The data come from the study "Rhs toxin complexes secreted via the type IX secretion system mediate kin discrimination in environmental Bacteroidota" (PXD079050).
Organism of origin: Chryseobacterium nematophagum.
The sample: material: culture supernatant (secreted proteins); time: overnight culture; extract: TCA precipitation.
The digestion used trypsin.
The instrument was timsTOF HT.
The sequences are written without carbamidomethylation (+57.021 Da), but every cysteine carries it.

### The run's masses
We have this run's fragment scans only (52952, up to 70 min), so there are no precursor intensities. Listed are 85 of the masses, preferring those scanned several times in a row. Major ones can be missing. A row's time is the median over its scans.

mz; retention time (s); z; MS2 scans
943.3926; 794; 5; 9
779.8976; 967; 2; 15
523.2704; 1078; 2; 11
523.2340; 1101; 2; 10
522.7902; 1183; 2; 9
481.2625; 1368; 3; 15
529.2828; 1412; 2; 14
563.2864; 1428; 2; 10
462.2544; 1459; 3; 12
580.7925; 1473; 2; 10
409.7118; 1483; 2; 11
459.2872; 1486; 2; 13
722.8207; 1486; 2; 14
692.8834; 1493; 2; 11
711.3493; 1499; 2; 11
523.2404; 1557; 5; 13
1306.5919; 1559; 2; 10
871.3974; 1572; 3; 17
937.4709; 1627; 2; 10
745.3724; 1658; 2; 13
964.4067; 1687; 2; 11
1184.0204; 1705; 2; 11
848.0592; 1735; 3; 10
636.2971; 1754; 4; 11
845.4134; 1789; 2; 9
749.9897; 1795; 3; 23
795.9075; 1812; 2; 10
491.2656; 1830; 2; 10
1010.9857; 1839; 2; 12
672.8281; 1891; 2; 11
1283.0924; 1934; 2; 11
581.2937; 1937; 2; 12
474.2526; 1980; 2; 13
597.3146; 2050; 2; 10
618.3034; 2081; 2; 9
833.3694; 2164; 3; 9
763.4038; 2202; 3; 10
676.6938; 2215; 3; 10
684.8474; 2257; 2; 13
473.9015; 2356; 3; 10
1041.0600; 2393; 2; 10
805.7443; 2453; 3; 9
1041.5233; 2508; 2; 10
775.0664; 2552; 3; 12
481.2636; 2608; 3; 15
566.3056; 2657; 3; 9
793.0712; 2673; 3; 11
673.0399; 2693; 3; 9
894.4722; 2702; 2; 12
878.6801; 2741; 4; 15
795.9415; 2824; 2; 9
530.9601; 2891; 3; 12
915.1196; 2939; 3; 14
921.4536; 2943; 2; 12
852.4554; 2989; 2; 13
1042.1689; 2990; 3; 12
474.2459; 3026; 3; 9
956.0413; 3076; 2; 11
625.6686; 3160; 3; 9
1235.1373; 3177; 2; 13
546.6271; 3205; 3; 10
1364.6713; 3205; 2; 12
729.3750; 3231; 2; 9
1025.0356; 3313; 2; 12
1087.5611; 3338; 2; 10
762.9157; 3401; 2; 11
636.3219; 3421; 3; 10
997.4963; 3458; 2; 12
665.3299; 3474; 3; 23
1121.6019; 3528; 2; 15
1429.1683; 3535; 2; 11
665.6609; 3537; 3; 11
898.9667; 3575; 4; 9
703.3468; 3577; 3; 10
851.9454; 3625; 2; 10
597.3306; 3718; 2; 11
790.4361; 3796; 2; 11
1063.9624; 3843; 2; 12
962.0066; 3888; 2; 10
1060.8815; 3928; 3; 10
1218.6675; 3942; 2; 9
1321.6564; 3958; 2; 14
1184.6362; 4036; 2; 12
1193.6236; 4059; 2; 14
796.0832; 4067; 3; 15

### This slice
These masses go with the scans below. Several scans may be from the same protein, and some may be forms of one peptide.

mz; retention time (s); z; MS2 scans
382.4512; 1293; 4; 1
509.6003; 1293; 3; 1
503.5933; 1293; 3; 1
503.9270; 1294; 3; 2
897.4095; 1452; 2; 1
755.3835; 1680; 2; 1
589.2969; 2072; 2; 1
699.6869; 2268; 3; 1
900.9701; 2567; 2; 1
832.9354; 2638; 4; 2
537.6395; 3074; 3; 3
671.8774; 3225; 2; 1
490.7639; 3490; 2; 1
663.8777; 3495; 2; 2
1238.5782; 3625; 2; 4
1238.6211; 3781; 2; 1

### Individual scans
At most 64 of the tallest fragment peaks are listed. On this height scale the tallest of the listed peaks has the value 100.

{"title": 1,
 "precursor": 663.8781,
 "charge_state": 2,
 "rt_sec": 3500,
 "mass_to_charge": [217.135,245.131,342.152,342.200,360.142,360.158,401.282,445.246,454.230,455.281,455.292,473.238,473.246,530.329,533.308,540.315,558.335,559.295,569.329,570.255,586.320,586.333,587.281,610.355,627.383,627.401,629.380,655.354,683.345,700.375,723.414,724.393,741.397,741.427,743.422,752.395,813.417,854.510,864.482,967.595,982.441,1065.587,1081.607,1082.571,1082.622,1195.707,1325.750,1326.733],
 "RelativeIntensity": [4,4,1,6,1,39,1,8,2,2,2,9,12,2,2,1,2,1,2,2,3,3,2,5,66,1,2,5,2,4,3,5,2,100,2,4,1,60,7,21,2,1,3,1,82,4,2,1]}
Explained peaks: 741.427 y6, 1082.622 y9, 627.383 y5, 854.510 y7, 360.158 b3, 967.595 y8, 473.246 b4, 445.246 a4, 610.355 y5-NH3, 724.393 y6-NH3, 655.354 parent-NH3++, 1195.707 y10, 217.135 a2, 245.131 b2, 700.375 b6, 586.333 b5, 723.414 y6-H2O, 530.329 y4, 558.335 a5, 683.345 b6-NH3, 533.308 y9-NH3++, 454.230 internal LNPE, 1065.587 y9-NH3, 342.152 b3-H2O, 401.282 y3
Peptide: MIDLLNPEILR [0.99]
From: Adenylosuccinate synthetase (purA, A0A3M7L9B8)

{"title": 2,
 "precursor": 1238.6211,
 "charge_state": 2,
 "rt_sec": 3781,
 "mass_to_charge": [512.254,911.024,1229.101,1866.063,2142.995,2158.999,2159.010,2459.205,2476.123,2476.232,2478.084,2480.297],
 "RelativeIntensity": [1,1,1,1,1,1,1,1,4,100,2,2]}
Explained peaks: 2476.232 parent, 512.254 b4, 2142.995 b18-NH3
Peptide: YYGKPALDVEEVYNEFLEIGK [0.60]
From: Adenylosuccinate synthetase (purA, A0A3M7L9B8), if the peptide is right

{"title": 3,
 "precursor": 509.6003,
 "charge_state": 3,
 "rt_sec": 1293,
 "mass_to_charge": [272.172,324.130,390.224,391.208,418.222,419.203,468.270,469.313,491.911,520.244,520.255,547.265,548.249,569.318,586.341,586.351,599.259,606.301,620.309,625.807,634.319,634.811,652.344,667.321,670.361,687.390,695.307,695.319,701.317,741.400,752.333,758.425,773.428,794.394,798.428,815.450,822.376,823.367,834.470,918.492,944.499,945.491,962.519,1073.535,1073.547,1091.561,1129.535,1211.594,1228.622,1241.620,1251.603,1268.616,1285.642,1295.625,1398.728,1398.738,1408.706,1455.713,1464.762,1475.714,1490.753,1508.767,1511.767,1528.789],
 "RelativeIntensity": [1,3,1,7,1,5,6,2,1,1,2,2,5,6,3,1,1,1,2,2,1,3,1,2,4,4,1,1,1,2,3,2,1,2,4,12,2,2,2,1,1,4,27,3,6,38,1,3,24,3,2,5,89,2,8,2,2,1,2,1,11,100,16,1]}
Explained peaks: 1285.642 y12, 1091.561 y10, 962.519 y9, 1228.622 y11, 815.450 y8, 1398.728 y13, 569.318 y5-NH3, 1073.547 y10-H2O, 468.270 y4-NH3, 1268.616 y12-NH3, 548.249 b5-NH3, 419.203 b4-NH3, 670.361 y6-NH3, 945.491 y9-NH3, 798.428 y8-NH3, 687.390 y6, 752.333 b7-NH3, 324.130 internal GHE, 586.341 y5, 1211.594 y11-NH3, 634.811 y12-NH3++, 547.265 b5-H2O, 758.425 y7, 741.400 y7-NH3, 634.319 y12-H2O++, 418.222 b4-H2O, 606.301 y11-NH3++, 272.172 y2, 695.319 b6-NH3
Peptide: QIGHEFGATTGRPR [0.99]
From: Adenylosuccinate synthetase (purA, A0A3M7L9B8)

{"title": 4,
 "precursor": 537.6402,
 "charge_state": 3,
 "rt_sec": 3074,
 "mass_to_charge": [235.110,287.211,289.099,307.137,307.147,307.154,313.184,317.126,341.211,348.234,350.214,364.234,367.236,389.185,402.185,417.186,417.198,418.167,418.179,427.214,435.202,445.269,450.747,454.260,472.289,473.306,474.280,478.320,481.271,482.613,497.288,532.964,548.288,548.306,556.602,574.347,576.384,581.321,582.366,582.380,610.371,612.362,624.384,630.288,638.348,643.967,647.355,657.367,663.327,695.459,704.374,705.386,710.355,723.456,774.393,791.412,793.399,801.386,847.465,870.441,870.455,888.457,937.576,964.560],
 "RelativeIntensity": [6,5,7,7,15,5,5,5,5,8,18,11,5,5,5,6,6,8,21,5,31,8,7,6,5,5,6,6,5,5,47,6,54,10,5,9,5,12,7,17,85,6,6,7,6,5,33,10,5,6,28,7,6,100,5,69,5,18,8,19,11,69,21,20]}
Explained peaks: 723.456 b6, 610.371 b5, 791.412 y7, 888.457 y8, 548.288 y4, 497.288 b4, 647.355 y5, 435.202 y3, 704.374 y6, 418.179 y3-NH3, 964.560 b9, 582.380 a5, 307.147 y2, 364.234 internal LHL, 870.455 y8-H2O, 445.269 b8-H2O++, 289.099 internal QC, 695.459 a6, 774.393 y7-NH3
Peptide: FVLHLLPSGVLQCK [0.99]
From: Adenylosuccinate synthetase (purA, A0A3M7L9B8)

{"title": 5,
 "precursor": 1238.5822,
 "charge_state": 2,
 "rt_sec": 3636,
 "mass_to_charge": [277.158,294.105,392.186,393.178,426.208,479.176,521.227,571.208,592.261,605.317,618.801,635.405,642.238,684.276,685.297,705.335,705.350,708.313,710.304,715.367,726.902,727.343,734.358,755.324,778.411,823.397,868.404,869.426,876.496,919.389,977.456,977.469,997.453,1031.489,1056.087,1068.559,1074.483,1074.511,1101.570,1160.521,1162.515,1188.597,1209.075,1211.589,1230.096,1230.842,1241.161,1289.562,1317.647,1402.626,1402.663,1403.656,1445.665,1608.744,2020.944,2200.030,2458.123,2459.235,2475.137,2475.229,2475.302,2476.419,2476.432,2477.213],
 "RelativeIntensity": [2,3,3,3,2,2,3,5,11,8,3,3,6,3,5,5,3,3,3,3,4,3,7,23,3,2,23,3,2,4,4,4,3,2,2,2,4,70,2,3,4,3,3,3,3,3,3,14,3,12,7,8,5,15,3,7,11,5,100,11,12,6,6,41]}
Explained peaks: 1074.511 y9, 755.324 b6, 868.404 b7, 1608.744 y13, 1289.562 b10, 1402.626 b11, 605.317 y5, 734.358 y6, 2200.030 y18, 571.208 internal YDYE, 1445.665 y12, 977.456 y8, 392.186 b3, 684.276 b5, 1160.521 b9, 1031.489 b8, 479.176 internal DYEA, 277.158 b2
Peptide: LYDYEAIYEELPGWEEDITK [0.99]
From: Adenylosuccinate synthetase (purA, A0A3M7L9B8)

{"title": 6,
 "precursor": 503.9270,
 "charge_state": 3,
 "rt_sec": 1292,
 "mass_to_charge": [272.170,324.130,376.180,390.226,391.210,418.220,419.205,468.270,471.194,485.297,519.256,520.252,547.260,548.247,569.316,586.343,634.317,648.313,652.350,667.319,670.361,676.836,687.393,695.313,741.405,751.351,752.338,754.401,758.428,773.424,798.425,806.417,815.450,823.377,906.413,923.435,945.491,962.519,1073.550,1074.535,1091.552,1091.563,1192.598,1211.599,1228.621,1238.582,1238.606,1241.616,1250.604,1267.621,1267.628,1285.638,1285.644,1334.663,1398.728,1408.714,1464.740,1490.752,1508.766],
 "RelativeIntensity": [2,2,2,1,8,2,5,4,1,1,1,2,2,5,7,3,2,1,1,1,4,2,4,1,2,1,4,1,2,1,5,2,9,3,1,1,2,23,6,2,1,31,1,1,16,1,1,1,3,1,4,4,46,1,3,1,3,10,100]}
Against scan 3, this peptide measures about 17.02 Da lighter. Shared peaks include that scan's y6, y7, y8, y9, y10, y11, y12 and y13.
Explained peaks: 1091.563 y10, 962.519 y9, 1228.621 y11, 815.450 y8, 391.210 a4, 569.316 y5-NH3, 1073.550 y10-H2O, 548.247 b5, 419.205 b4, 798.425 y8-NH3, 670.361 y6-NH3, 1285.638 y12, 687.393 y6, 752.338 b7, 1267.628 y12-H2O, 468.270 y4-NH3, 823.377 b8, 1398.728 y13, 586.343 y5, 634.317 y12-H2O++, 324.130 internal GHE, 945.491 y9-NH3, 741.405 y7-NH3, 520.252 a5, 758.428 y7, 272.170 y2, 1074.535 y10-NH3, 695.313 b6, 667.319 a6, 1211.599 y11-NH3, 485.297 y4, 906.413 b9-H2O, 1238.582 b12
Peptide: [Gln->pyro-Glu]-QIGHEFGATTGRPR [0.99]
From: Adenylosuccinate synthetase (purA, A0A3M7L9B8)

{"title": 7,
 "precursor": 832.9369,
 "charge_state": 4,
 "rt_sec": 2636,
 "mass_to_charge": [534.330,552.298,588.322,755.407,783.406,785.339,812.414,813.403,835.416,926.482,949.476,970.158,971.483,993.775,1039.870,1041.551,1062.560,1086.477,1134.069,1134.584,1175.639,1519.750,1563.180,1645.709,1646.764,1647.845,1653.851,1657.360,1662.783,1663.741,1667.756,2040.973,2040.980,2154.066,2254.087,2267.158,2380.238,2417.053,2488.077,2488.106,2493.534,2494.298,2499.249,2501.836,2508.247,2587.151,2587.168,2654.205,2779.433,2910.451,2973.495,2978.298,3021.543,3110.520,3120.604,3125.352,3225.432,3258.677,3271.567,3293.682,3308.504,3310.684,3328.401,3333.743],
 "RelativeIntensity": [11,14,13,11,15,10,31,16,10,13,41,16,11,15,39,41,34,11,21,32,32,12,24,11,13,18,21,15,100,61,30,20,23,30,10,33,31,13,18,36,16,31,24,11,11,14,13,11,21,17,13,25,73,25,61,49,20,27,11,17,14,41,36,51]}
Explained peaks: 3021.543 y26, 3120.604 y27, 949.476 b8, 1062.560 b9, 2267.158 y20, 1175.639 b10, 2380.238 y21, 812.414 b7, 2154.066 y19, 2040.980 y18, 1134.069 y20++, 970.158 y25+++, 552.298 b5, 588.322 b10++, 926.482 y24+++, 534.330 y5
Peptide: AHVIMPYHILLDTYREEEQGGTQIGTTKK [0.90]
From: Adenylosuccinate synthetase (purA, A0A3M7L9B8)

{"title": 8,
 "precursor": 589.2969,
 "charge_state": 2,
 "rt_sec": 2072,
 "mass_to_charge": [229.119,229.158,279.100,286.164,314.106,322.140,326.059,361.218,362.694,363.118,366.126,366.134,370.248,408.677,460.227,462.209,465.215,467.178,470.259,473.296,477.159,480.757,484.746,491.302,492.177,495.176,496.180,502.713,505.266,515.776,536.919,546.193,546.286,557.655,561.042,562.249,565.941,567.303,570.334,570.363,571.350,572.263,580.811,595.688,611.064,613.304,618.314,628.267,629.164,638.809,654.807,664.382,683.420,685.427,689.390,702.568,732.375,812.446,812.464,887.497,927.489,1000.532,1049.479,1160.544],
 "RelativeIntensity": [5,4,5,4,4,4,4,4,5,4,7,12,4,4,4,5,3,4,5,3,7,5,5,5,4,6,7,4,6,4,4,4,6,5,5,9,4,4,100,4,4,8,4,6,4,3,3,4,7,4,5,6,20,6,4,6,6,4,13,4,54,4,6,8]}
Explained peaks: 570.334 y5, 927.489 y8, 683.420 y6, 812.464 y7, 366.126 b3, 477.159 b4-H2O, 495.176 b4, 279.100 internal YD, 467.178 a4
Peptide: SYDELPLNAR [0.90]
From: Adenylosuccinate synthetase (purA, A0A3M7L9B8)

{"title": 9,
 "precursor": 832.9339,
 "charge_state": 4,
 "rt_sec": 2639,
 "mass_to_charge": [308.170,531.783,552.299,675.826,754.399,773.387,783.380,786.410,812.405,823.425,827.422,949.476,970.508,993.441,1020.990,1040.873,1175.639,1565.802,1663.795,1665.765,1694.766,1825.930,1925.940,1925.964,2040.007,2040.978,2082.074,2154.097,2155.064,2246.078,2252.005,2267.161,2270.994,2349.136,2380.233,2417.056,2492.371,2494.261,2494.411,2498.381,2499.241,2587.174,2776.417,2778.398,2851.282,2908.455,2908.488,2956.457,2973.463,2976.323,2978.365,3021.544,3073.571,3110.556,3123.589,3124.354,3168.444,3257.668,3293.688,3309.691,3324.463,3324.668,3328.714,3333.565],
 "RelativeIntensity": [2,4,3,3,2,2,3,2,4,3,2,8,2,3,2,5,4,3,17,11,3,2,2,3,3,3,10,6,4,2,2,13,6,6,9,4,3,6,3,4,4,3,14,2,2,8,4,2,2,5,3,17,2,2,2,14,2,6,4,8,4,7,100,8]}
Same precursor as scan 7 and at about the same time. Shared peaks include scan 7's b7, b8, b10, y18, y19, y20, y21 and y26.
Explained peaks: 3328.714 parent, 3021.544 y26, 2267.161 y20, 2082.074 b17, 2380.233 y21, 2908.455 y25, 949.476 b8, 2154.097 y19, 3257.668 y28, 1040.873 y27+++, 812.405 b7, 1175.639 b10, 531.783 b9++, 2040.978 y18, 1925.964 y17, 552.299 b5, 2778.398 b24-NH3, 308.170 b3, 1020.990 y18++
Peptide: AHVIMPYHILLDTYREEEQGGTQIGTTKK [0.90]
From: Adenylosuccinate synthetase (purA, A0A3M7L9B8)

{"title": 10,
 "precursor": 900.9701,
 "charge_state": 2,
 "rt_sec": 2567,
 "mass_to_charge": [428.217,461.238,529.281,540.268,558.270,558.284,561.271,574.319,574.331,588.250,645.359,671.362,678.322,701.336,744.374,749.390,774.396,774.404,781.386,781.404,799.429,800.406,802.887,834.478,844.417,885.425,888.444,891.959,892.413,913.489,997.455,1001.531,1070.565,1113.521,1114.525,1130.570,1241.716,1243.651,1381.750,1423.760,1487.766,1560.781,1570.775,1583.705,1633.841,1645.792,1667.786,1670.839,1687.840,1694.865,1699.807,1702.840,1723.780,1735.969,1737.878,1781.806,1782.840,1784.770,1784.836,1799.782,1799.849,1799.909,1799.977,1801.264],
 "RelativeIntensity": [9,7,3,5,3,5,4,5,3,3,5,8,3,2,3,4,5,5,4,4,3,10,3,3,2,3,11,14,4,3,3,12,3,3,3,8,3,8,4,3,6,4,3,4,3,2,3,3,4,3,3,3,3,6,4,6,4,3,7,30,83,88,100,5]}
Explained peaks: 891.959 parent-H2O++, 1001.531 y9, 888.444 y8, 800.406 b7, 428.217 internal LNEA, 1130.570 y10, 1243.651 y11, 671.362 b6, 461.238 y4, 540.268 b5-H2O, 558.284 b5, 774.396 y7, 574.319 y5, 645.359 y6, 1687.840 y15, 913.489 b8, 1570.775 y14-H2O, 844.417 y15++
Peptide: IVDTELELNEAIQEGK [0.99]
From: Adenylosuccinate synthetase (purA, A0A3M7L9B8)

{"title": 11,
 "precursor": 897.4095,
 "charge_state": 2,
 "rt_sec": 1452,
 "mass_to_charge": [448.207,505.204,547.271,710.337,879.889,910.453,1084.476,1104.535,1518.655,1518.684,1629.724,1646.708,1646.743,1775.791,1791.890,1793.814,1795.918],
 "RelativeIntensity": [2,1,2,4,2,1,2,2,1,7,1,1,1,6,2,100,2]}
Explained peaks: 1793.814 parent, 1518.684 y15, 710.337 y6, 448.207 y4, 547.271 y5, 1084.476 b11, 1104.535 y10, 1646.743 y16, 1518.655 b15, 910.453 y8, 505.204 b5
Peptide: FQGGDNAGHTVYVGDEK [0.99]
From: Adenylosuccinate synthetase (purA, A0A3M7L9B8)

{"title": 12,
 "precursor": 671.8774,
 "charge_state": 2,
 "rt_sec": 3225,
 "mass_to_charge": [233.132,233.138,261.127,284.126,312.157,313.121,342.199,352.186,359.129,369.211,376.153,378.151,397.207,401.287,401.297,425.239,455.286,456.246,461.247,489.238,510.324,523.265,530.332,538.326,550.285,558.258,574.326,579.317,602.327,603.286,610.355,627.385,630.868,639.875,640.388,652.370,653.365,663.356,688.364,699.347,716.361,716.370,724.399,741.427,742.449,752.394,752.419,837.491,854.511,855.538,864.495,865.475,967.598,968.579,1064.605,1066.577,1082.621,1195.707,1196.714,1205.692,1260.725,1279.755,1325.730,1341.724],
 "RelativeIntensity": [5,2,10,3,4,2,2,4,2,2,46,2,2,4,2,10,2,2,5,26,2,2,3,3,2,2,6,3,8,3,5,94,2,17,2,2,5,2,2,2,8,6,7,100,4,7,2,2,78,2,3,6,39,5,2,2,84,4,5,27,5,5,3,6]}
Relative to scan 1, this peptide measures about 16.00 Da heavier. Shared peaks include that scan's y3, y4, y5, y6, y7, y8, y9 and y10. Moved by the same mass: that scan's b2 to 261.127, b3 to 376.153, b4 to 489.238, b5 to 602.327, b6 to 716.361.
Explained peaks: 741.427 y6, 627.385 y5, 1082.621 y9, 854.511 y7, 376.153 b3, 967.598 y8, 489.238 b4, 639.875 parent-CH4SO++, 425.239 b4-CH4SO, 261.127 b2, 716.361 b6, 602.327 b5, 724.399 y6-NH3, 574.326 a5, 461.247 a4, 233.132 a2, 1196.714 y10 M+1, 610.355 y5-NH3, 312.157 b3-CH4SO, 401.287 y3, 1195.707 y10, 530.332 y4, 538.326 b5-CH4SO, 837.491 y7-NH3, 663.356 parent-NH3++, 456.246 internal DLLN, 455.286 internal IDLL, 652.370 b6-CH4SO, 1064.605 y9-H2O
Peptide: M[Oxidation]IDLLNPEILR [0.99]
From: Adenylosuccinate synthetase (purA, A0A3M7L9B8)

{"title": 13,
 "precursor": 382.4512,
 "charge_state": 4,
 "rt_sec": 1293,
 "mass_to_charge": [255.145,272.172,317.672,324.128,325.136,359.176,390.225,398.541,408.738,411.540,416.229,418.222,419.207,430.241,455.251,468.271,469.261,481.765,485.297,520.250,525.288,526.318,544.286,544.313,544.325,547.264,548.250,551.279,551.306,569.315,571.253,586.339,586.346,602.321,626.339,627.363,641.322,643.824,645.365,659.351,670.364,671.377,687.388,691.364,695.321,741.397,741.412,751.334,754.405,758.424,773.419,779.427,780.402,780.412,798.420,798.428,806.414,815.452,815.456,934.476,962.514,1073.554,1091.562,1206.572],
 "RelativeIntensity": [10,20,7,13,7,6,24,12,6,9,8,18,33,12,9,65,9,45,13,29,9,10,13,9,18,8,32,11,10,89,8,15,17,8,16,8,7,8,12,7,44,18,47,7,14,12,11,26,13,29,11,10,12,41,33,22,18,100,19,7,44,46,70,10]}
The same neutral mass as scan 3, in a different charge state and at about the same time. The peaks in common include that scan's y2, y5, y6, y7, y8, y9 and y10.
Explained peaks: 815.452 y8, 569.315 y5-NH3, 1091.562 y10, 468.271 y4-NH3, 687.388 y6, 1073.554 y10-H2O, 481.765 y9++, 962.514 y9, 670.364 y6-NH3, 419.207 b12+++, 798.420 y8-NH3, 548.250 b5-NH3, 758.424 y7, 272.172 y2, 418.222 b4-H2O, 586.339 y5, 695.321 b6-NH3, 324.128 internal GHE, 485.297 y4, 741.397 y7-NH3, 255.145 y2-NH3, 547.264 b5-H2O, 691.364 y13-NH3++
Peptide: QIGHEFGATTGRPR [0.99]
From: Adenylosuccinate synthetase (purA, A0A3M7L9B8)

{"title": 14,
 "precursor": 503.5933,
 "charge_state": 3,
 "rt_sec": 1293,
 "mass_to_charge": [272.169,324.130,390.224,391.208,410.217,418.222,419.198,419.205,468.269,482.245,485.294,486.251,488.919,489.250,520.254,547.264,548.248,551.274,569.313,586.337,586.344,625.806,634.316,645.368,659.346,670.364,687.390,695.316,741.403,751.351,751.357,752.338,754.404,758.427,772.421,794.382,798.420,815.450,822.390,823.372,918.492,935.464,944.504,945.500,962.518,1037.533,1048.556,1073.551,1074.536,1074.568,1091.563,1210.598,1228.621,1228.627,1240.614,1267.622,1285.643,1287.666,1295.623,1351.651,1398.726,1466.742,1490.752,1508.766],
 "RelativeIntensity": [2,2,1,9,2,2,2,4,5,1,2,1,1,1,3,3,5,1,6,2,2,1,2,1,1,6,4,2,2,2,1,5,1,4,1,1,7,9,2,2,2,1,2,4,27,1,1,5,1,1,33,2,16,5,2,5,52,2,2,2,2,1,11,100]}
Explained peaks: no assignments
Peptide: unknown

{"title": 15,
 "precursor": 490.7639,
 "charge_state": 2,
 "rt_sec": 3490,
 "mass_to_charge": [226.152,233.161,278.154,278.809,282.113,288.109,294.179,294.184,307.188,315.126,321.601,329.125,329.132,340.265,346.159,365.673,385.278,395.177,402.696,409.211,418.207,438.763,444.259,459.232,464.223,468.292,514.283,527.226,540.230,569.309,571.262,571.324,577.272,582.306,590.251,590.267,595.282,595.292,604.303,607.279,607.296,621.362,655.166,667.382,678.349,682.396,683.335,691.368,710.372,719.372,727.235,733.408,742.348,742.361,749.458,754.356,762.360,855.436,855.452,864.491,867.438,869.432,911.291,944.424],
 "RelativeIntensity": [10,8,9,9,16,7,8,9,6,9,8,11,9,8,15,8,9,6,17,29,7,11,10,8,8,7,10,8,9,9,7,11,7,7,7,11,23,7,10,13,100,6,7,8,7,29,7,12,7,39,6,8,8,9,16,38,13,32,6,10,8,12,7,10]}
Explained peaks: no assignments
Peptide: unidentified

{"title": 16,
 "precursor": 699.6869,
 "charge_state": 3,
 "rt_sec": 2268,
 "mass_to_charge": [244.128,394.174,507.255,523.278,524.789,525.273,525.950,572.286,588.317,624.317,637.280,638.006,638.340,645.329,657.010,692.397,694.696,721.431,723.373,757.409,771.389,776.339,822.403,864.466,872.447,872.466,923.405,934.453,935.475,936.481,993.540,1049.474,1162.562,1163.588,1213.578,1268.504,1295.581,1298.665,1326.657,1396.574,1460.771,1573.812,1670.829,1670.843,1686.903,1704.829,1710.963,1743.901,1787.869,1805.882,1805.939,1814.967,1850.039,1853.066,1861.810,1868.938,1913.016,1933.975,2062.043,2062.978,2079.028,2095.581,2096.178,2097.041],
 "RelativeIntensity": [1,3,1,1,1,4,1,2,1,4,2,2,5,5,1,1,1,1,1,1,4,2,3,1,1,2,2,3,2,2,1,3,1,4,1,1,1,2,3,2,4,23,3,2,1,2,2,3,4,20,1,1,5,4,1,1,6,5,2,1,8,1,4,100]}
Explained peaks: 2097.041 parent, 1805.882 y16, 645.329 y17+++, 1933.975 y17, 1787.869 y16-H2O, 771.389 y7, 1163.588 b10, 1460.771 y13, 624.317 y6, 934.453 y8, 1049.474 y9, 1326.657 b11, 822.403 b7, 936.481 b8 M+1, 1704.829 y15, 935.475 b8, 637.280 b5, 1298.665 a11, 524.789 b9++, 1162.562 y10, 523.278 y5
Peptide: YKTEDGKIIDYFTSSTTK [0.99]
From: Adenylosuccinate synthetase (purA, A0A3M7L9B8)

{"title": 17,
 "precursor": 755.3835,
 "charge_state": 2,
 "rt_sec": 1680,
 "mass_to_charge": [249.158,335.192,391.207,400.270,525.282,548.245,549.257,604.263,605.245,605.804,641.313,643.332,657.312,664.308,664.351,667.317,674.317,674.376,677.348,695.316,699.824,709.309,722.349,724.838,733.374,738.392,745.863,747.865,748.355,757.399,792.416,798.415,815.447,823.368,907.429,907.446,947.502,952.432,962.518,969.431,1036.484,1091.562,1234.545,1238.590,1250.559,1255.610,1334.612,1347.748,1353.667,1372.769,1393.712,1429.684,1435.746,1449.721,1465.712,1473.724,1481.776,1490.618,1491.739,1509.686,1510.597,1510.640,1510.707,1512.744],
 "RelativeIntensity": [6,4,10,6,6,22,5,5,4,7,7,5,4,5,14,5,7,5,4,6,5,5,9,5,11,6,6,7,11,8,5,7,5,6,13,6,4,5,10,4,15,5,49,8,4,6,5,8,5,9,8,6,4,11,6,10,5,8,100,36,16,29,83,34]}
The same neutral mass as scan 6, in a different charge state, but 6 min later. Recurring here: that scan's b5, b6, b8, b12, y8, y9 and y10.
Explained peaks: 548.245 b5, 962.518 y9, 1238.590 b12, 605.804 y11-H2O++, 798.415 y8-NH3, 695.316 b6, 823.368 b8, 667.317 a6, 1091.562 y10, 643.332 y12++, 815.447 y8
Peptide: [Gln->pyro-Glu]-QIGHEFGATTGRPR [0.90]
From: Adenylosuccinate synthetase (purA, A0A3M7L9B8)

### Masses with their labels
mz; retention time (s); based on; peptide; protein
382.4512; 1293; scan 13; QIGHEFGATTGRPR; purA
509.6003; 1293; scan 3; QIGHEFGATTGRPR; purA
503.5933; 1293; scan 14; unknown; -
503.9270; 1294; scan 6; [Gln->pyro-Glu]-QIGHEFGATTGRPR; purA
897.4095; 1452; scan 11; FQGGDNAGHTVYVGDEK; purA
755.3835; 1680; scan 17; [Gln->pyro-Glu]-QIGHEFGATTGRPR; purA
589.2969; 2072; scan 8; SYDELPLNAR; purA
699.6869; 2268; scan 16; YKTEDGKIIDYFTSSTTK; purA
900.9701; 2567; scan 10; IVDTELELNEAIQEGK; purA
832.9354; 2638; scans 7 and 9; AHVIMPYHILLDTYREEEQGGTQIGTTKK; purA
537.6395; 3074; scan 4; FVLHLLPSGVLQCK; purA
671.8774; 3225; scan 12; M[Oxidation]IDLLNPEILR; purA
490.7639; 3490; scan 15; unknown; -
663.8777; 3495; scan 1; MIDLLNPEILR; purA
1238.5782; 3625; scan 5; LYDYEAIYEELPGWEEDITK; purA
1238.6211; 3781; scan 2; YYGKPALDVEEVYNEFLEIGK (uncertain); purA, if the peptide is right

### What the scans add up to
- Scans 1, 3, 4, 5, 6, 7, 8, 9, 10, 11, 12, 13, 16 and 17: 9 peptides of Adenylosuccinate synthetase (purA, A0A3M7L9B8). These scans cover residues 33-63, 102-130, 147-157, 200-215, 291-304, 346-383 and 386-395 of its 428 residues. Scan 2 may belong here too.